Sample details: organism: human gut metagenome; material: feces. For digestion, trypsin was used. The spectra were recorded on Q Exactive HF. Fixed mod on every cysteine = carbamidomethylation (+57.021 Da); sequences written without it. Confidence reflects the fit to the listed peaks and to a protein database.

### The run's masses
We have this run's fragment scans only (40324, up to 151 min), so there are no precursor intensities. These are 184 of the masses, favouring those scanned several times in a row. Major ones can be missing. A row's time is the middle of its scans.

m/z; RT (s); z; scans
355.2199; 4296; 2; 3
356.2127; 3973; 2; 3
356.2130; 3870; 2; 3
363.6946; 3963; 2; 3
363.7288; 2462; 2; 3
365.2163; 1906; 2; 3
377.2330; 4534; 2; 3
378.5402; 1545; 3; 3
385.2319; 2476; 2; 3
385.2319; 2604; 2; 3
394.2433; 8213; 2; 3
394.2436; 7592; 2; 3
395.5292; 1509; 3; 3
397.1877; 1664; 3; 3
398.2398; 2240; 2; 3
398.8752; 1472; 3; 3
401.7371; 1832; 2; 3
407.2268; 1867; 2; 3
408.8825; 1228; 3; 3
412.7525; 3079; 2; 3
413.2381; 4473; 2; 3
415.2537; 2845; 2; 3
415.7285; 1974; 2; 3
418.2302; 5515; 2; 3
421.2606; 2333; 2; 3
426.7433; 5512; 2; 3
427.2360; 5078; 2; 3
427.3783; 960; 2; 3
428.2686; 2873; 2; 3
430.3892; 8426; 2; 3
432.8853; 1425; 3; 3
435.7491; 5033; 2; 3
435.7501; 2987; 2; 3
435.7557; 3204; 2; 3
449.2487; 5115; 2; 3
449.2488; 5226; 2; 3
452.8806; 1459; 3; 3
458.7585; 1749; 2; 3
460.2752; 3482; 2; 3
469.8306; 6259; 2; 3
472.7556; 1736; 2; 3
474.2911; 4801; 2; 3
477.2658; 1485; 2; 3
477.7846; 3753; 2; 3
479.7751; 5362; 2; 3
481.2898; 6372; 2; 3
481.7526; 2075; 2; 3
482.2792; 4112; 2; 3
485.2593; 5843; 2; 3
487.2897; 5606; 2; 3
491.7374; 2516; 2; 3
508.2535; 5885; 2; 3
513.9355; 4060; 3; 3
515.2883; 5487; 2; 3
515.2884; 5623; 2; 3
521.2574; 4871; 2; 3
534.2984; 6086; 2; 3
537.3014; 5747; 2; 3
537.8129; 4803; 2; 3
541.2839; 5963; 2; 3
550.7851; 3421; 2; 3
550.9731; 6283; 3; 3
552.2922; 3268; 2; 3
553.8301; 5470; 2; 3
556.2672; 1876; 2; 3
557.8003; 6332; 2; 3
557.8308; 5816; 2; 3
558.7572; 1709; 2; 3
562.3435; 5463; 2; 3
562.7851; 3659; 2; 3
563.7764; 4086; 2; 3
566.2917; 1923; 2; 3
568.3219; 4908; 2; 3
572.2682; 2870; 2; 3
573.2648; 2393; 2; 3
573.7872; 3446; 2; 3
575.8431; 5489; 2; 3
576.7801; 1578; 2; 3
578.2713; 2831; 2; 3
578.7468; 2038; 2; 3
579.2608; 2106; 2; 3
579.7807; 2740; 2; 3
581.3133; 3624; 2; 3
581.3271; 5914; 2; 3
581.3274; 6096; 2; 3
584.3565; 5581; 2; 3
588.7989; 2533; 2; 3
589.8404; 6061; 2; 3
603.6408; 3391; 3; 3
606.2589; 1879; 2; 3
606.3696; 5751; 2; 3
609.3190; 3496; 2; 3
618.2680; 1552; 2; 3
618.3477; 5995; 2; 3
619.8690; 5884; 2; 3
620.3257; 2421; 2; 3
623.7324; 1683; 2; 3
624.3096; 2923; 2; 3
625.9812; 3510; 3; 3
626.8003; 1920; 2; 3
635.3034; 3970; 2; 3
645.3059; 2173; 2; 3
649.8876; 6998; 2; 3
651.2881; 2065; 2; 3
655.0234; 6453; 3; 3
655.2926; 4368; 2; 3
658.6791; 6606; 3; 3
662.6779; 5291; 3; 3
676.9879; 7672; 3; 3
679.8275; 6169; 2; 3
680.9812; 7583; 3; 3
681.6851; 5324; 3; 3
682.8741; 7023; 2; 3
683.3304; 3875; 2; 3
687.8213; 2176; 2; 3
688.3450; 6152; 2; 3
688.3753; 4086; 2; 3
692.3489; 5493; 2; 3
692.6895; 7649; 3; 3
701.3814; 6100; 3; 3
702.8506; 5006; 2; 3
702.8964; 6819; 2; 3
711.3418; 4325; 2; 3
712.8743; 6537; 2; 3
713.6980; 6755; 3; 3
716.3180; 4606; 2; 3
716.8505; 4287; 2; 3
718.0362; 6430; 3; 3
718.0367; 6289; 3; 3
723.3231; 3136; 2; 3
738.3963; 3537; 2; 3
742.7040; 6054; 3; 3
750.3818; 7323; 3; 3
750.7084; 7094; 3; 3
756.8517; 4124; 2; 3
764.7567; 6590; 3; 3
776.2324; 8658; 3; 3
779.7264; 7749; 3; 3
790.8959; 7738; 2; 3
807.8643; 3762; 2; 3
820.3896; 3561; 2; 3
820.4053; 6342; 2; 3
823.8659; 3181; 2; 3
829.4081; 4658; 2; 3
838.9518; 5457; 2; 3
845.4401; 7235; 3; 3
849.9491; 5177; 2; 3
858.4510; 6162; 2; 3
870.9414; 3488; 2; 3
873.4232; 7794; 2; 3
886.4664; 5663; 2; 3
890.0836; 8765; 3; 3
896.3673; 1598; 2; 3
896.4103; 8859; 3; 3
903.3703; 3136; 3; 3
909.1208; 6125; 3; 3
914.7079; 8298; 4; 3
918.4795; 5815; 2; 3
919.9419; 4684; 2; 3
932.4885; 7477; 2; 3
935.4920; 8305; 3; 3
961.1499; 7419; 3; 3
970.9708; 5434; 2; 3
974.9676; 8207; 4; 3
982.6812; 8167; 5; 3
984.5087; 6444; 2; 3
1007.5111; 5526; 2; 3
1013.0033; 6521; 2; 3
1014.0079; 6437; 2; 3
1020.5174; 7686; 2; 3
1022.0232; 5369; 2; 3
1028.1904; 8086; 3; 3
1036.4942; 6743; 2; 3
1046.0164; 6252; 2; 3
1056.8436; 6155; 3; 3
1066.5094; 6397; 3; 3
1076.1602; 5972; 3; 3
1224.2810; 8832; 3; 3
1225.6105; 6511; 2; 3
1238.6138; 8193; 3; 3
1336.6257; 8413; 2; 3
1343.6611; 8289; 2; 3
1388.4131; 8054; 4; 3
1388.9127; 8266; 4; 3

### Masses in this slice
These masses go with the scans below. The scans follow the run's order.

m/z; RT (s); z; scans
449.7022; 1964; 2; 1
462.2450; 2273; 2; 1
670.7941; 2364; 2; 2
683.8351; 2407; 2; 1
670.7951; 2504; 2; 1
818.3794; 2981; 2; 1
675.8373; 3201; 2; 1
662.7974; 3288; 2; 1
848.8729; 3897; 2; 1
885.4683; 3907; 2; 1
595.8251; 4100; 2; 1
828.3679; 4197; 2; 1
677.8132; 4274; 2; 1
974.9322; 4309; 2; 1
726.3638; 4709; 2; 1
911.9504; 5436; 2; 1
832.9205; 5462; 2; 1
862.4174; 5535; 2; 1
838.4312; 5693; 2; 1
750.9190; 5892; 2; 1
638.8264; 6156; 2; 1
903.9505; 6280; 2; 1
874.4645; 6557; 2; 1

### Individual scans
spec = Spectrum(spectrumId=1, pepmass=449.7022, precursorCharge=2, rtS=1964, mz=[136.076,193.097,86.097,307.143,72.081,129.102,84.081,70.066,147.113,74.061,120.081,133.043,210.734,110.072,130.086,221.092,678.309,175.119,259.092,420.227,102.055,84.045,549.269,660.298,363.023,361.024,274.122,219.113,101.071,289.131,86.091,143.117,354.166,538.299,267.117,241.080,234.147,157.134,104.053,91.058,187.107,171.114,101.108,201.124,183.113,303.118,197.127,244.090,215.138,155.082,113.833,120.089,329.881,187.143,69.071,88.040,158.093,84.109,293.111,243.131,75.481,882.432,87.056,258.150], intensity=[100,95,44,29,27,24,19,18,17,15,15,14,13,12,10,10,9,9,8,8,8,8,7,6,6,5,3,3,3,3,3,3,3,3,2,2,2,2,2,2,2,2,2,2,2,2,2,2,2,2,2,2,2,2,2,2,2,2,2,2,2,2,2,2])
Fragment annotation: y1 (147.113), y2 (307.143), y3 (420.227), y4 (549.269), y5 (678.309), b2 (221.092), y1-H2O (129.102), y1-NH3 (130.086), y2-H2O (289.131), y5-H2O (660.298), a2 (193.097), int(EL-CO) (215.138), int(EE-H2O) (241.080), int(EL) (243.131), int(EE) (259.092), int(LC) (274.122), int(YE) (293.111), imm(E-H2O) (84.045), imm(K-NH3) (84.081), imm(L/I) (86.097), imm(K) (101.108), imm(E) (102.055), imm(C(cam)) (133.043), imm(Y) (136.076)
Possible sequences:
  GYEELCK, 0.95

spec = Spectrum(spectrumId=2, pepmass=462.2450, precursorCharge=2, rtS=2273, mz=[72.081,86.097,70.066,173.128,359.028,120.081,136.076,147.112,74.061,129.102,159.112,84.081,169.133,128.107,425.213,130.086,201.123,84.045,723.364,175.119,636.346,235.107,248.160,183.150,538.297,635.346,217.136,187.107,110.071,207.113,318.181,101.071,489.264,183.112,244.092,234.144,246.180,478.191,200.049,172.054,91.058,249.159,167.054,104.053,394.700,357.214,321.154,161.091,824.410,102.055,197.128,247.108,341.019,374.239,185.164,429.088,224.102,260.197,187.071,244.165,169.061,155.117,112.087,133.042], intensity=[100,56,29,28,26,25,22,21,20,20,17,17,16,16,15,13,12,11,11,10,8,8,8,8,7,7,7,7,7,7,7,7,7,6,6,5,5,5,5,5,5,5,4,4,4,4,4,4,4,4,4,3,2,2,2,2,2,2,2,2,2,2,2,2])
Fragment annotation: y1 (147.112), y2 (246.180), y3 (374.239), y4 (489.264), y6 (723.364), y7 (824.410), b2 (201.123), y1-H2O (129.102), y1-NH3 (130.086), y3-NH3 (357.214), b2-H2O (183.112), a2 (173.128), int(SFDQ) (478.191), imm(V) (72.081), imm(T) (74.061), imm(Q-NH3) (84.045), imm(K-NH3) (84.081), imm(Q) (101.071), imm(F) (120.081)
Possible sequences:
  VTSFDQVK, 0.98

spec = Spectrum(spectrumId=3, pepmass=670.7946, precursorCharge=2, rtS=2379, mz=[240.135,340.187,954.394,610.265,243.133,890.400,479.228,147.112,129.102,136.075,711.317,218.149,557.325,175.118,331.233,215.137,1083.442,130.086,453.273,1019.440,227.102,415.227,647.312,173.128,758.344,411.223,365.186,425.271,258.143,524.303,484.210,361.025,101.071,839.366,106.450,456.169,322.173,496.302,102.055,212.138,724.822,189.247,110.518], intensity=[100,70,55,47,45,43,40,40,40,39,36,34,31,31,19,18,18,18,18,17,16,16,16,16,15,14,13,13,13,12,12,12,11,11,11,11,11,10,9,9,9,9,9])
Fragment annotation: y1 (147.112), y2 (218.149), y3 (365.186), y4 (479.228), y5 (610.265), y6 (711.317), y7 (839.366), y8 (954.394), y9 (1083.442), b3 (258.143), y1-H2O (129.102), y1-NH3 (130.086), y4-CH4SO (415.227), y6-CH4SO (647.312), y8-CH4SO (890.400), y9-CH4SO (1019.440), b3-H2O (240.135), b5-H2O (484.210), int(LE-CO) (215.137), int(LE) (243.133), imm(Q) (101.071), imm(E) (102.055)
Possible sequences:
  GSLEDQTMNM(ox)AK, 0.98

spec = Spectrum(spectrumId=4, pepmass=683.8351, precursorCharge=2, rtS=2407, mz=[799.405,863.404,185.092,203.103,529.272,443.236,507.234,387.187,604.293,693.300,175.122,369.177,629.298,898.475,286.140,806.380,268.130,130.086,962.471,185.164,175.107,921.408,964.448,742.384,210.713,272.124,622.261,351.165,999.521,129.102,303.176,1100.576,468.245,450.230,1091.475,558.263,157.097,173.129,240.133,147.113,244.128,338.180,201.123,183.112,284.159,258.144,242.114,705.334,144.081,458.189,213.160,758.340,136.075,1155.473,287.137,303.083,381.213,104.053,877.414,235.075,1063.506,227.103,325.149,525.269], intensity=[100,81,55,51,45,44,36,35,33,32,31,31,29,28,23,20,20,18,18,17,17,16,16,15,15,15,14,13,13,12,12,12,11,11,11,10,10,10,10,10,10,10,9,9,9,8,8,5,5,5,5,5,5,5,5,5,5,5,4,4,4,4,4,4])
Fragment annotation: y1 (175.122), y2 (303.176), y4 (507.234), y5 (622.261), y6 (693.300), y7 (806.380), y8 (863.404), y9 (962.471), y10 (1063.506), b2 (203.103), y4-CH4SO (443.236), y5-CH4SO (558.263), y6-CH4SO (629.298), y7-CH4SO (742.384), y8-CH4SO (799.405), y9-CH4SO (898.475), y10-CH4SO (999.521), y11-CH4SO (1100.576), b2-H2O (185.092), b3-H2O (286.140), b4-H2O (387.187), a2 (175.107), int(TVG-H2O) (240.133), int(TVG) (258.144), imm(M) (104.053)
Possible sequences:
  TTTTVGLADGM(ox)QR, 0.99

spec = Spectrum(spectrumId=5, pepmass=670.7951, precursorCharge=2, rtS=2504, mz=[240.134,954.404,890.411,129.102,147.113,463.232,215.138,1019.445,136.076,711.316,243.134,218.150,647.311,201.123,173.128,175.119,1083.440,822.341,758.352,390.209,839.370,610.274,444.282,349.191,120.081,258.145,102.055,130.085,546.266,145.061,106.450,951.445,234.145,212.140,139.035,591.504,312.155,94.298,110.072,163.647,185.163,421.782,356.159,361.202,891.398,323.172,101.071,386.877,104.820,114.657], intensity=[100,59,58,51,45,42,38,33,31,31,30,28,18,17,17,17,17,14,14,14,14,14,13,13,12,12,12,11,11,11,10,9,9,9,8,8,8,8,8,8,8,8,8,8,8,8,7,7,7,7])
The same precursor as scan 3, but 2 min later. A modification may sit on another residue here, which would move the fragments between the two sites. Recurring here: that scan's b3, y1, y2, y5, y6, y7, y8 and y9.
Fragment annotation: y1 (147.113), y2 (218.150), y3 (349.191), y4 (463.232), y5 (610.274), y6 (711.316), y6^2+ (356.159), y7 (839.370), y8 (954.404), y9 (1083.440), b2 (145.061), b3 (258.145), y1-H2O (129.102), y1-NH3 (130.085), y2-NH3 (201.123), y5-CH4SO (546.266), y6-CH4SO (647.311), y7-NH3 (822.341), y8-CH4SO (890.411), y9-CH4SO (1019.445), b3-H2O (240.134), int(LE-CO) (215.138), int(LE) (243.134), imm(Q) (101.071), imm(E) (102.055)
Possible sequences:
  GSLEDQTM(ox)NMAK, 0.98

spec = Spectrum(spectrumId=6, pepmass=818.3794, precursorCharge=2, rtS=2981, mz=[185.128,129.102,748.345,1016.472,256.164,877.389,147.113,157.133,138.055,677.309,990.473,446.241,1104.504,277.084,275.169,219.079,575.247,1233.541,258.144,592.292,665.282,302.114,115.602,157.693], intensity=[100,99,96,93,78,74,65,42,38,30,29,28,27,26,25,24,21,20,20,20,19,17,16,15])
Fragment annotation: y1 (147.113), y2 (275.169), y6 (677.309), y7 (748.345), y8 (877.389), y9 (990.473), y10 (1104.504), b2 (185.128), b3 (256.164), y1-H2O (129.102), y2-NH3 (258.144), a2 (157.133), int(AM(ox)) (219.079), int(M(ox)E) (277.084)
Possible sequences:
  ALAM(ox)ENLEASADEQK, 0.99

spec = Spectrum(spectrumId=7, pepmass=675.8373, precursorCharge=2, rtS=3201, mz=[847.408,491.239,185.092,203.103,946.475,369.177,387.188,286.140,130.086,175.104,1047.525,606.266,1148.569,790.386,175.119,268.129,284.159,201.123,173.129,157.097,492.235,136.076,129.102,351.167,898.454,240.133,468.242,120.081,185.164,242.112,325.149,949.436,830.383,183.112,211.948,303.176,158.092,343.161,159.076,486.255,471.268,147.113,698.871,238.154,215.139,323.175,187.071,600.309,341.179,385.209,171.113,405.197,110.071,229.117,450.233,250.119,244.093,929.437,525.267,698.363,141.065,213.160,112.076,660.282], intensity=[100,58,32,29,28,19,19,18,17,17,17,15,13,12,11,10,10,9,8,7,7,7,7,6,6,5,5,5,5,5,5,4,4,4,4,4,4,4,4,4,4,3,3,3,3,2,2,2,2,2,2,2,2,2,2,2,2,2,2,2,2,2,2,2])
Relative to scan 4, the neutral mass is about 16.00 Da lighter. Recurring here: that scan's b2, y1 and y2. Moved by the same mass: that scan's y4 to 491.239, y5 to 606.266, y7 to 790.386, y8 to 847.408, y9 to 946.475.
Fragment annotation: y1 (175.119), y2 (303.176), y4 (491.239), y5 (606.266), y7 (790.386), y8 (847.408), y9 (946.475), y10 (1047.525), y11 (1148.569), b2 (203.103), b4 (405.197), y1-NH3 (158.092), y6-NH3 (660.282), y8-NH3 (830.383), b2-H2O (185.092), b3-H2O (286.140), b4-H2O (387.188), b5-H2O (486.255), int(VG-CO) (129.102), int(VG) (157.097), int(AD-CO) (159.076), int(GL) (171.113), int(TV-CO) (173.129), int(TV-H2O) (183.112), int(AD) (187.071), int(TV) (201.123), int(ADG) (244.093), y4 isotope (492.235)
Possible sequences:
  TTTTVGLADGMQR, 0.99

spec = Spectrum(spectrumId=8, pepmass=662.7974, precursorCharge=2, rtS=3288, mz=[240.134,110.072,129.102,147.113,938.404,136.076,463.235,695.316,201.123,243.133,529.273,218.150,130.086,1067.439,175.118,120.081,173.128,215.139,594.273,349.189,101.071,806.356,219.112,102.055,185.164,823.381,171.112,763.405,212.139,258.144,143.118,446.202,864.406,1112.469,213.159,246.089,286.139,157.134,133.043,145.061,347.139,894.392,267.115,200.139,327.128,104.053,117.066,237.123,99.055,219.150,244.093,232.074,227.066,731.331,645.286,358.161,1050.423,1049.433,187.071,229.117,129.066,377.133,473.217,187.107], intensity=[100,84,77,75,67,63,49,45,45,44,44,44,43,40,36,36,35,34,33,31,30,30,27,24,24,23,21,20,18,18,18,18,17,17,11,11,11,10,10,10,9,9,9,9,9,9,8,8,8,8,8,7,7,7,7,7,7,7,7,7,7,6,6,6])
Against scan 3, this peptide measures about 15.99 Da lighter. Recurring here: scan 3's b3, y1 and y2. Shifted by that mass: that scan's y3 to 349.189, y4 to 463.235, y5 to 594.273, y6 to 695.316, y7 to 823.381.
Fragment annotation: y1 (147.113), y2 (218.150), y3 (349.189), y4 (463.235), y5 (594.273), y6 (695.316), y7 (823.381), y8 (938.404), y9 (1067.439), b2 (145.061), b3 (258.144), b7 (731.331), y1-H2O (129.102), y1-NH3 (130.086), y2-H2O (200.139), y2-NH3 (201.123), y4-NH3 (446.202), y7-NH3 (806.356), y9-H2O (1049.433), y9-NH3 (1050.423), b3-H2O (240.134), a2 (117.066), int(LE-CO) (215.139), int(LE) (243.133), int(DQ) (244.093), int(MN) (246.089), int(TMN) (347.139), int(LED) (358.161), int(MNM) (377.133), imm(Q) (101.071), imm(E) (102.055), imm(M) (104.053), y2 isotope (219.150)
Possible sequences:
  GSLEDQTMNMAK, 0.99

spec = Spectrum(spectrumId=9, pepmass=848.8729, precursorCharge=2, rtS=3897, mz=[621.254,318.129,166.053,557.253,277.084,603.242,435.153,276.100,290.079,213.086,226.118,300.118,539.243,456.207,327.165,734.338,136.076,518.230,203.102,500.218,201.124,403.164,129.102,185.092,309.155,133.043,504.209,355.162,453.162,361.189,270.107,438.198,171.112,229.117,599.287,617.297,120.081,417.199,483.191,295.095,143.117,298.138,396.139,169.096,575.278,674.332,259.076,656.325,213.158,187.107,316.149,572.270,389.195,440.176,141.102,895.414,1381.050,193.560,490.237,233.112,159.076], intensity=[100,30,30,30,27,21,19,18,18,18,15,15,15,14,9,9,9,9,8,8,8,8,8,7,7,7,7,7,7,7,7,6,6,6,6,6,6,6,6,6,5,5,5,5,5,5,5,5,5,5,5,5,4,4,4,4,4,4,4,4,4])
Fragment annotation: y1 (166.053), y2 (295.095), y3 (396.139), y4 (453.162), y6 (621.254), y7 (734.338), b2 (203.102), b3 (318.129), b4 (417.199), b7 (674.332), y2-H2O (277.084), y4-H2O (435.153), y6-H2O (603.242), b2-H2O (185.092), b3-H2O (300.118), b6-H2O (557.253), b7-H2O (656.325), int(PA-CO) (141.102), int(TG) (159.076), int(PA) (169.096), int(VT) (201.124), int(PAG) (226.118), int(CE) (290.079), int(TDV-H2O) (298.138), int(TDV) (316.149), int(PAGT) (327.165), int(CEL) (403.164), int(PAGTE) (456.207), int(CELP) (500.218), imm(C(cam)) (133.043)
Possible sequences:
  TTDVTGVCELPAGTEM(ox), 0.99

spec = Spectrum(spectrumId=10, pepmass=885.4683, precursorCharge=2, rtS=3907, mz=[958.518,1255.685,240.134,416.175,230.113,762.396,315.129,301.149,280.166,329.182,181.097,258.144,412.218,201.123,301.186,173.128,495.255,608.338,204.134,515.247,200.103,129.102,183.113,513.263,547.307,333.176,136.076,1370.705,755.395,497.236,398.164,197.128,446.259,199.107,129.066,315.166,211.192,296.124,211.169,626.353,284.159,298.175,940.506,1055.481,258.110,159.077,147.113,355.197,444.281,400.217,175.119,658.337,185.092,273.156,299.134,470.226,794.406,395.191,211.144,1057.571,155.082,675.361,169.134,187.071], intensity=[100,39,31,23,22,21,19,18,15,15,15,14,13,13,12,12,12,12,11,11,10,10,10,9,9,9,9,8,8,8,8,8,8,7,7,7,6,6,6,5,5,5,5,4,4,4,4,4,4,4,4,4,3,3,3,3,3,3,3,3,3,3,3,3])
Fragment annotation: y1 (147.113), y2 (204.134), y3 (333.176), y4 (446.259), y5 (547.307), y6 (675.361), y7 (762.396), y9 (958.518), y12 (1255.685), y13 (1370.705), b2 (201.123), b3 (258.144), b4 (329.182), b5 (400.217), b6 (515.247), y1-H2O (129.102), y3-H2O (315.166), y6-NH3 (658.337), y9-H2O (940.506), b2-H2O (183.113), b3-H2O (240.134), b6-H2O (497.236), b9-H2O (794.406), a2 (173.128), a4 (301.186), int(GA) (129.066), int(TG) (159.077), int(VP-CO) (169.134), int(PT-H2O) (181.097), int(AD) (187.071), int(VP) (197.128), int(PT) (199.107), int(GAA) (200.103), int(QT) (230.113), int(AAD) (258.110), int(PTV-H2O) (280.166), int(PVS) (284.159), int(PTV) (298.175), int(TGAA) (301.149), int(GAAD) (315.129), int(PVSQ) (412.218), int(PVSQT) (513.263), int(PVSQTI) (626.353)
Possible sequences:
  VTGAADPTVPVSQTIEGK, 0.99

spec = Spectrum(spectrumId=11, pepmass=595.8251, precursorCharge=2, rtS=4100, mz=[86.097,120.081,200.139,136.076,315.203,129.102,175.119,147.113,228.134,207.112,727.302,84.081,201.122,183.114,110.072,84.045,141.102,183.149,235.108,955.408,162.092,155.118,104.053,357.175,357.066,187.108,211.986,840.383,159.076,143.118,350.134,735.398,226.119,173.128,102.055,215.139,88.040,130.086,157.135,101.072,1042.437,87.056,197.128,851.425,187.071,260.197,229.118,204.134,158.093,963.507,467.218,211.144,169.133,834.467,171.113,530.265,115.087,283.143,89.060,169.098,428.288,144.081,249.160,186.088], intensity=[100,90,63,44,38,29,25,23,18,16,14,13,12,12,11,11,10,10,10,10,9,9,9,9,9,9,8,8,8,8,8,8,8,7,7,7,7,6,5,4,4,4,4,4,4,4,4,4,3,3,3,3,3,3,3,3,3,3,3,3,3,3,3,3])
Fragment annotation: y1 (147.113), y3 (315.203), y4 (428.288), y7 (735.398), y8 (834.467), y9 (963.507), b2 (228.134), b3 (357.175), y1-H2O (129.102), y1-NH3 (130.086), y2-NH3 (201.122), y5-H2O^2+ (249.160), a1 (87.056), a2 (200.139), int(PA-CO) (141.102), int(PA) (169.098), int(LP-CO) (183.149), int(LP) (211.144), int(EV) (229.118), imm(E-H2O) (84.045), imm(K-NH3) (84.081), imm(L/I) (86.097), imm(E) (102.055), imm(Y) (136.076)
Possible sequences:
  NIEVGYSLPAK, 0.99

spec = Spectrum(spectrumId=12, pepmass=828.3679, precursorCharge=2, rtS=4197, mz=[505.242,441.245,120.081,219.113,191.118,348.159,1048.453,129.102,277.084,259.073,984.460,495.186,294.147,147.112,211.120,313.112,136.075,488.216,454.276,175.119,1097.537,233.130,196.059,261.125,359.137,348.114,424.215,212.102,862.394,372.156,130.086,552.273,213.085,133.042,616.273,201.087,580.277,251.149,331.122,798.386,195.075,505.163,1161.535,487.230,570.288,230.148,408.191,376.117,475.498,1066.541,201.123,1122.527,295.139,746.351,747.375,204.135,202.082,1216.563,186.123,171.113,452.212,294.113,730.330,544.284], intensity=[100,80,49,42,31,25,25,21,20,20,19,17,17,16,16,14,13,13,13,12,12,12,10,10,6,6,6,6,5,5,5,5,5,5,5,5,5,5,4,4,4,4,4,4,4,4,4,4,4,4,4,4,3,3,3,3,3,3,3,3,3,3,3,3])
Fragment annotation: y1 (147.112), y2 (294.147), y3 (408.191), y4 (505.242), y6 (747.375), y7 (862.394), y9 (1048.453), y10 (1161.535), b2 (219.113), b3 (348.159), b4 (495.186), y1-H2O (129.102), y1-NH3 (130.086), y2-CH4SO (230.148), y4-CH4SO (441.245), y4-H2O (487.230), y4-NH3 (488.216), y5-CH4SO (570.288), y5-H2O (616.273), y6-NH3 (730.330), y7-CH4SO (798.386), y9-CH4SO (984.460), y10-CH4SO (1097.537), a2 (191.118), int(LG) (171.113), int(AE) (201.087), int(PN) (212.102), int(M(ox)L-CO) (233.130), int(EM(ox)-H2O) (259.073), int(M(ox)L) (261.125), int(EM(ox)) (277.084), int(PNM(ox)) (359.137), imm(F) (120.081)
Possible sequences:
  FAEM(ox)LGEDLEPNM(ox)K, 0.99

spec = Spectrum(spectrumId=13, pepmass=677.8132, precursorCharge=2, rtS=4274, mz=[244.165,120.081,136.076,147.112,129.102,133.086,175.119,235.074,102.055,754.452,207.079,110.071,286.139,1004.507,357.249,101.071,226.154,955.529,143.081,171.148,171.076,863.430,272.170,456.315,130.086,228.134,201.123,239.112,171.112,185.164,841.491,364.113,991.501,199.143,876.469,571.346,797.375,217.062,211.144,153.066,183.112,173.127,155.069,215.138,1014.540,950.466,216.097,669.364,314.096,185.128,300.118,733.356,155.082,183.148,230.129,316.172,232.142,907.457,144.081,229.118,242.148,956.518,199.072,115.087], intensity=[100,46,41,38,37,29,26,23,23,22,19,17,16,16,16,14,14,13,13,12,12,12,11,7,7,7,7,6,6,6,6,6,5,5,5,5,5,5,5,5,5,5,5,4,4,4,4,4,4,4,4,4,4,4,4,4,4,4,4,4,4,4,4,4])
Fragment annotation: y1 (147.112), y2 (244.165), y3 (357.249), y4 (456.315), y5 (571.346), y8 (876.469), y9 (991.501), b2 (235.074), b3 (364.113), y1-H2O (129.102), y1-NH3 (130.086), y2-H2O (226.154), b2-CH4SO (171.076), b2-H2O (217.062), b3-CH4SO (300.118), a2 (207.079), imm(E) (102.055), imm(F) (120.081)
Possible sequences:
  M(ox)SEDGTFDVLPK, 0.99

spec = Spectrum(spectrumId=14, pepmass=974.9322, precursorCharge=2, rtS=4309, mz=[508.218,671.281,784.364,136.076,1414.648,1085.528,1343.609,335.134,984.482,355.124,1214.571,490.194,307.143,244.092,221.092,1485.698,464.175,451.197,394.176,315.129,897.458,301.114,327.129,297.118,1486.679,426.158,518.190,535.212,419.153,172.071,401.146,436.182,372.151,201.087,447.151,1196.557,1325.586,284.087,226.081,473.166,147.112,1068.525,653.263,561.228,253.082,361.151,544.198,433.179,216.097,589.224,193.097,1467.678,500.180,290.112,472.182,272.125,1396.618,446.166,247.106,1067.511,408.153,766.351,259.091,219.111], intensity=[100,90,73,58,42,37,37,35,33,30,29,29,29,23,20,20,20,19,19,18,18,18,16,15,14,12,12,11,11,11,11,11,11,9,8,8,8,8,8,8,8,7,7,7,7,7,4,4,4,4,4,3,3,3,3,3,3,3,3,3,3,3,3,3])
Fragment annotation: y1 (147.112), y2 (307.143), y3 (394.176), y4 (451.197), y5 (508.218), y6 (671.281), y7 (784.364), y8 (897.458), y9 (984.482), y10 (1085.528), y11 (1214.571), y12 (1343.609), y13 (1414.648), y14 (1485.698), b2 (221.092), b3 (335.134), b4 (464.175), b5 (535.212), y4-H2O (433.179), y7-H2O (766.351), y10-H2O (1067.511), y11-H2O (1196.557), y14-H2O (1467.678), b4-H2O (446.166), b4-NH3 (447.151), b5-NH3 (518.190), b6-NH3 (589.224), a2 (193.097), a4 (436.182), int(GN) (172.071), int(EA) (201.087), int(NE-CO) (216.097), int(NE-H2O) (226.081), int(NE) (244.092), int(EE) (259.091), int(EAA) (272.125), int(NEA-H2O) (297.118), int(GNE) (301.114), int(NEA) (315.129), int(GNEA) (372.151), imm(Y) (136.076), y14 isotope (1486.679)
Possible sequences:
  YGNEAAEETSILYGGSCK, 0.99

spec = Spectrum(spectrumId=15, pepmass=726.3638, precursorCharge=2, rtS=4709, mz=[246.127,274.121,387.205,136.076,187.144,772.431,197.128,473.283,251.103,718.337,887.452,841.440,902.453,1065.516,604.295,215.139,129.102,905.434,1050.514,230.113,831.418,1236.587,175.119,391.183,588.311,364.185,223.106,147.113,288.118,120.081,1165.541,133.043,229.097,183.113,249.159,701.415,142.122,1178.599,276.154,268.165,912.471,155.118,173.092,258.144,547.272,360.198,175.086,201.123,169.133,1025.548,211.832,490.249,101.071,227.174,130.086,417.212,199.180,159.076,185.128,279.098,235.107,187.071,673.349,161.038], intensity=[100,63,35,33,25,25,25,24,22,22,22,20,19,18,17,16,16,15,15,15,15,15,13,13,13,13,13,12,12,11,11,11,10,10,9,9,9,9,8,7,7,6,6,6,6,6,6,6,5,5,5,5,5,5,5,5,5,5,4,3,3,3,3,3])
Fragment annotation: y1 (147.113), y2 (276.154), y3 (391.183), y4 (490.249), y5 (547.272), y6 (604.295), y7 (718.337), y8 (831.418), y9 (902.453), y10 (1065.516), y11 (1178.599), b2 (274.121), b3 (387.205), y1-H2O (129.102), y1-NH3 (130.086), y2-H2O (258.144), b8-H2O (887.452), a1 (133.043), a2 (246.127), int(AI) (185.128), int(LL-CO) (199.180), int(LL) (227.174), int(NGG) (229.097), int(YA) (235.107), imm(Y) (136.076)
Possible sequences:
  CLLYAINGGVDEK, 0.99

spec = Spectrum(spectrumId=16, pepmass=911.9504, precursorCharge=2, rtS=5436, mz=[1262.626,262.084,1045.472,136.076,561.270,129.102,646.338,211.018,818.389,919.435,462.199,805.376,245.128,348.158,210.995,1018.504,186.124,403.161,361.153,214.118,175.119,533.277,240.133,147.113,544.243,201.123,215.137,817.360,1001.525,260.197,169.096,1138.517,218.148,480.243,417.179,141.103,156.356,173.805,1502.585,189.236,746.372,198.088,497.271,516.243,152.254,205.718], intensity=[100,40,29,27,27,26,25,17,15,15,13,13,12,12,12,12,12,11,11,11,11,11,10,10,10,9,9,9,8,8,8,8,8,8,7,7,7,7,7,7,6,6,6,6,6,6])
Fragment annotation: y1 (147.113), y2 (218.148), y6 (646.338), y8 (818.389), y9 (919.435), y10 (1018.504), y12 (1262.626), b2 (201.123), b3 (348.158), b4 (462.199), b5 (561.270), y1-H2O (129.102), b5-CH4SO (497.271), b5-NH3 (544.243), a5 (533.277), int(NV-CO) (186.124), int(NV) (214.118), int(PF) (245.128), int(M(ox)N) (262.084), int(M(ox)NV) (361.153)
Possible sequences:
  SLM(ox)NVPFVTGDAELDAK, 0.99

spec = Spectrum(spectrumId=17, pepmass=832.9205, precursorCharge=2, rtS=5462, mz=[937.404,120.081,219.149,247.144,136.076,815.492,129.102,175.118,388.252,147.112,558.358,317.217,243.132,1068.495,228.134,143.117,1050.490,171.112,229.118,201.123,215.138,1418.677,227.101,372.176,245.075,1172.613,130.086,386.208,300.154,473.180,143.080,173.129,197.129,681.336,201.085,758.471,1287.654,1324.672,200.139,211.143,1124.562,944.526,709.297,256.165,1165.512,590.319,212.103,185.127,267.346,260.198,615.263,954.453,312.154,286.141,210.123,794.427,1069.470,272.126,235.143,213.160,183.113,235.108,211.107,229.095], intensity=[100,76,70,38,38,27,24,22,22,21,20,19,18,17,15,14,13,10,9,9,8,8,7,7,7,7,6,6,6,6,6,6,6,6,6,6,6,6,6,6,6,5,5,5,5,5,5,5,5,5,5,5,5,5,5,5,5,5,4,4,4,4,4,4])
Fragment annotation: y1 (147.112), y2 (260.198), y3 (317.217), y4 (388.252), y6 (558.358), y8 (758.471), y9 (815.492), y10 (944.526), y12 (1172.613), y13 (1287.654), y14 (1418.677), b2 (247.144), y1-H2O (129.102), y1-NH3 (130.086), a2 (219.149), int(LG-CO) (143.117), int(LG) (171.112), int(SL-CO) (173.129), int(SL-H2O) (183.113), int(LA) (185.127), int(SL) (201.123), int(NN) (229.095), imm(F) (120.081)
Possible sequences:
  FVMDNNEGSLGLAGLK, 0.99

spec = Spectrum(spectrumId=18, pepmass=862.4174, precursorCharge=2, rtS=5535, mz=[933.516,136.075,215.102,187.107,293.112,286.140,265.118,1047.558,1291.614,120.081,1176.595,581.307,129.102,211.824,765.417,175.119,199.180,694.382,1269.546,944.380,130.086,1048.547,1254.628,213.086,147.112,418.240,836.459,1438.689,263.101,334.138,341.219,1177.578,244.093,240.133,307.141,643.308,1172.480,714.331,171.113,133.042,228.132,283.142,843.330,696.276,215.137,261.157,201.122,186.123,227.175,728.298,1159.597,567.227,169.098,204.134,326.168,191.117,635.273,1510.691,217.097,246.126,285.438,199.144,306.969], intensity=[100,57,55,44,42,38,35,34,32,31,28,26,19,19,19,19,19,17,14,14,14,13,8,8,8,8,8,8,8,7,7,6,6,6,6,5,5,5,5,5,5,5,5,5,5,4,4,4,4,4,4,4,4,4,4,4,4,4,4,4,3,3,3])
Fragment annotation: y1 (175.119), y4 (418.240), y5 (581.307), y6 (694.382), y7 (765.417), y8 (836.459), y9 (933.516), y10 (1047.558), y11 (1176.595), y12 (1291.614), y13 (1438.689), b2 (215.102), b3 (286.140), a2 (187.107), int(PA) (169.098), int(VA) (171.113), int(PAA) (240.133), int(EN) (244.093), int(FD) (263.101), int(NPA) (283.142), int(AFD) (334.138), imm(F) (120.081), imm(Y) (136.075), y10 isotope (1048.547)
Possible sequences:
  DVAFDENPAAIYAATR, 0.99

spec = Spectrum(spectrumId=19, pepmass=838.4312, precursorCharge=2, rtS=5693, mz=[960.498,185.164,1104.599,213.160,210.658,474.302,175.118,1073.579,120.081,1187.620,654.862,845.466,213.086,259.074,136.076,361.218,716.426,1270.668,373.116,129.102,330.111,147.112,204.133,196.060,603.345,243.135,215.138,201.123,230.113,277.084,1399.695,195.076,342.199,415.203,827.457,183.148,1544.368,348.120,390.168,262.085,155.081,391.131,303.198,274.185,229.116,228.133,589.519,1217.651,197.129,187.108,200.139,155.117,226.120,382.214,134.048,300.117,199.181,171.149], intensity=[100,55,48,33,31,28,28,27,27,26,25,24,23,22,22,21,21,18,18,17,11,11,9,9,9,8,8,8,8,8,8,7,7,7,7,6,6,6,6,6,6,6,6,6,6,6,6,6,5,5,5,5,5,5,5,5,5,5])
Fragment annotation: y1 (175.118), y2 (274.185), y3 (361.218), y4 (474.302), y5 (603.345), y6 (716.426), y7 (845.466), y8 (960.498), y9 (1073.579), y10 (1187.620), b2 (213.160), b3 (342.199), y7-H2O (827.457), y11-CH4SO (1270.668), y12-CH4SO (1399.695), a2 (185.164), int(SV) (187.108), int(NI-CO) (200.139), int(LS) (201.123), int(LE-CO) (215.138), int(NI) (228.133), int(ID) (229.116), int(LE) (243.135), int(EM(ox)-H2O) (259.074), int(M(ox)N) (262.085), int(EM(ox)) (277.084), int(EM(ox)N-H2O) (373.116), int(LEM(ox)) (390.168), int(EM(ox)N) (391.131)
Possible sequences:
  VLEM(ox)NIDELELSVR, 0.99

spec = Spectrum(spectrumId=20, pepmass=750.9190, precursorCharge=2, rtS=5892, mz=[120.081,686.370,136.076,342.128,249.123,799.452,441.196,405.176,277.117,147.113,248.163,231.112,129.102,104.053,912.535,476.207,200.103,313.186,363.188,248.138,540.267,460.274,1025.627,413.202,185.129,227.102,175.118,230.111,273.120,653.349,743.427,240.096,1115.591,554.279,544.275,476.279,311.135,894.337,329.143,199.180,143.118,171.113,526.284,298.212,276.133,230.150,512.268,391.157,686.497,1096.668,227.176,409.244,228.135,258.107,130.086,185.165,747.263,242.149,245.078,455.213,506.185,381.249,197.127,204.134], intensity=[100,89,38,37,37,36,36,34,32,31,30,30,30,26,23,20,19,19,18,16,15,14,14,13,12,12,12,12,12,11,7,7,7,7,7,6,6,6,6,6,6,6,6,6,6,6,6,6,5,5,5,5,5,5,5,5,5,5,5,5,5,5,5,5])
Fragment annotation: y1 (147.113), y4 (460.274), y6 (686.370), y7 (799.452), y9 (1025.627), y10 (1096.668), b2 (277.117), b3 (405.176), b4 (476.207), b8 (912.535), y1-H2O (129.102), y1-NH3 (130.086), a2 (249.123), int(AL) (185.129), int(LI-CO) (199.180), int(QA) (200.103), int(PE) (227.102), int(LI) (227.176), int(EQ-CO) (230.111), int(EQ-H2O) (240.096), int(ED) (245.078), int(EQ) (258.107), int(ALI) (298.212), int(EQA-H2O) (311.135), int(QAL) (313.186), int(EQA) (329.143), int(PED) (342.128), int(PEDV) (441.196), int(LPED) (455.213), int(PEDVV) (540.267), imm(F) (120.081)
Possible sequences:
  FEQALILPEDVVK, 0.99

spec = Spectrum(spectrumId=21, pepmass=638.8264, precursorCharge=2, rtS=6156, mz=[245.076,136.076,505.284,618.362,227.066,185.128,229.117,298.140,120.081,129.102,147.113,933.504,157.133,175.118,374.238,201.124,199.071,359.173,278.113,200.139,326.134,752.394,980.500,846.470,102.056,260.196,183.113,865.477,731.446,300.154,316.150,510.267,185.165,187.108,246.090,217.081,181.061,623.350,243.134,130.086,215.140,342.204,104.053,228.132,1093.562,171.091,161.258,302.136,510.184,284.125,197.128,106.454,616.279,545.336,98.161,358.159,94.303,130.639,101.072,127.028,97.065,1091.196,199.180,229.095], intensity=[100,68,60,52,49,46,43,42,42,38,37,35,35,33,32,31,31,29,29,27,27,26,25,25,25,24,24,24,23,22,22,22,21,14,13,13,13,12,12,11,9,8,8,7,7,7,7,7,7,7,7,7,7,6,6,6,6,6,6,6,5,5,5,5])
Fragment annotation: y1 (147.113), y2 (260.196), y3 (374.238), y4 (505.284), y5 (618.362), y6 (731.446), y7 (846.470), y8 (933.504), b2 (245.076), y1-H2O (129.102), y1-NH3 (130.086), b2-H2O (227.066), b3-H2O (326.134), a1 (102.056), a2 (217.081), a3 (316.150), int(DVS-H2O) (284.125), int(DVS) (302.136), int(DII) (342.204), int(IMN) (359.173), imm(M) (104.053)
Possible sequences:
  EDVSDIIMNLK, 0.99
Another precursor seems to contribute: LALDIEIATYR, 2+, precursor 639.36. Ions: y1 (175.118), b2 (185.128), y4 (510.267), y5 (623.350), y6 (752.394), y7 (865.477), y8 (980.500)

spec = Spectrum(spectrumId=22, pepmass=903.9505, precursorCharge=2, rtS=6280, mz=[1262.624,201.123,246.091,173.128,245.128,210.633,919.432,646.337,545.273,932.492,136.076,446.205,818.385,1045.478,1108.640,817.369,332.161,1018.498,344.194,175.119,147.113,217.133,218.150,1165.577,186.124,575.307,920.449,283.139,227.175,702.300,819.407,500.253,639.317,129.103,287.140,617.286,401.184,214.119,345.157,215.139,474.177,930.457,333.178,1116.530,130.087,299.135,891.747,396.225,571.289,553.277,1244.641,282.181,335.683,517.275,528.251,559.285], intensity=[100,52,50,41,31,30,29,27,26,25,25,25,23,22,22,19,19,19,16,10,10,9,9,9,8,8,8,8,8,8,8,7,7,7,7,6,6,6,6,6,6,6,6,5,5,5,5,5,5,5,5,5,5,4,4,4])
Against scan 16, this peptide measures about 16.00 Da lighter. Shared peaks include that scan's b2, y1, y2, y6, y8, y9, y10 and y12. Shifted by that mass: that scan's b3 to 332.161, b4 to 446.205, b5 to 545.273.
Fragment annotation: y1 (147.113), y2 (218.150), y3 (333.178), y5 (575.307), y6 (646.337), y8 (818.385), y9 (919.432), y10 (1018.498), y11 (1165.577), y12 (1262.624), b2 (201.123), b3 (332.161), b4 (446.205), b5 (545.273), y1-H2O (129.103), y1-NH3 (130.087), y8-NH3^2+ (401.184), b5-NH3 (528.251), a2 (173.128), a5 (517.275), int(NV-CO) (186.124), int(NV) (214.119), int(LM-CO) (217.133), int(LM) (245.128), int(MN) (246.091), int(VPF) (344.194), int(MNV) (345.157), int(PFVTGD) (617.286), y9 isotope (920.449)
Possible sequences:
  SLMNVPFVTGDAELDAK, 0.99

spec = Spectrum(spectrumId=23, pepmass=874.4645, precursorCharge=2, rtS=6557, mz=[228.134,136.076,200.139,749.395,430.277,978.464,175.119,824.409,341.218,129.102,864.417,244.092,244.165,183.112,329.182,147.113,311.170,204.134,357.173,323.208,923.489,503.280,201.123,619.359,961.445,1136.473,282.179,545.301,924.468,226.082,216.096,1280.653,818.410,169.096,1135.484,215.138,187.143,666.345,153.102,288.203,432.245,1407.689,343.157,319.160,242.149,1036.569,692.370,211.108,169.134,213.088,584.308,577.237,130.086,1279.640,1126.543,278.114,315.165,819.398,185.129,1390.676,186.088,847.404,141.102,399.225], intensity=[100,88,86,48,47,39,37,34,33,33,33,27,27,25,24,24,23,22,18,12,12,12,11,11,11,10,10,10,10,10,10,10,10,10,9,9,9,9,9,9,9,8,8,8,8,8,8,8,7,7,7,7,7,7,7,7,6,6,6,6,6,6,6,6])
Fragment annotation: y1 (147.113), y2 (204.134), y3 (319.160), y4 (432.245), y5 (503.280), y6 (666.345), y8 (824.409), y9 (923.489), y10 (1036.569), y13 (1279.640), y14 (1407.689), b2 (228.134), b3 (341.218), b5 (584.308), y1-H2O (129.102), y1-NH3 (130.086), y11-H2O^2+ (545.301), y14-NH3 (1390.676), b2-NH3 (211.108), b3-H2O (323.208), a2 (200.139), int(AI) (185.129), int(QD-CO) (216.096), int(IQ) (242.149), int(QD) (244.092), int(IQD) (357.173), imm(Y) (136.076), y13 isotope (1280.653)
Possible sequences:
  NLIQDGAIVSAYALDGK, 0.99

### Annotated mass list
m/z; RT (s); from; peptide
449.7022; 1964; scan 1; GYEELCK
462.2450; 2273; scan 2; VTSFDQVK
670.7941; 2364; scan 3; GSLEDQTMNM(ox)AK
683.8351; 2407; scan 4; TTTTVGLADGM(ox)QR
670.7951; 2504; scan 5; GSLEDQTM(ox)NMAK
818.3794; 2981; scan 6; ALAM(ox)ENLEASADEQK
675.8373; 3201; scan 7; TTTTVGLADGMQR
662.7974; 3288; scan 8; GSLEDQTMNMAK
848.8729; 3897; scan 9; TTDVTGVCELPAGTEM(ox)
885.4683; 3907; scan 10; VTGAADPTVPVSQTIEGK
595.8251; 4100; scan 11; NIEVGYSLPAK
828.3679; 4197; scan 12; FAEM(ox)LGEDLEPNM(ox)K
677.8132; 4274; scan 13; M(ox)SEDGTFDVLPK
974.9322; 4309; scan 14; YGNEAAEETSILYGGSCK
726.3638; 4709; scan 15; CLLYAINGGVDEK
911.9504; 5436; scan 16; SLM(ox)NVPFVTGDAELDAK
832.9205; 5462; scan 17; FVMDNNEGSLGLAGLK
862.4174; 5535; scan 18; DVAFDENPAAIYAATR
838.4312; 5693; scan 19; VLEM(ox)NIDELELSVR
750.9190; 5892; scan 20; FEQALILPEDVVK
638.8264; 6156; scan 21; EDVSDIIMNLK
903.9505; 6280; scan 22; SLMNVPFVTGDAELDAK
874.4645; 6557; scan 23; NLIQDGAIVSAYALDGK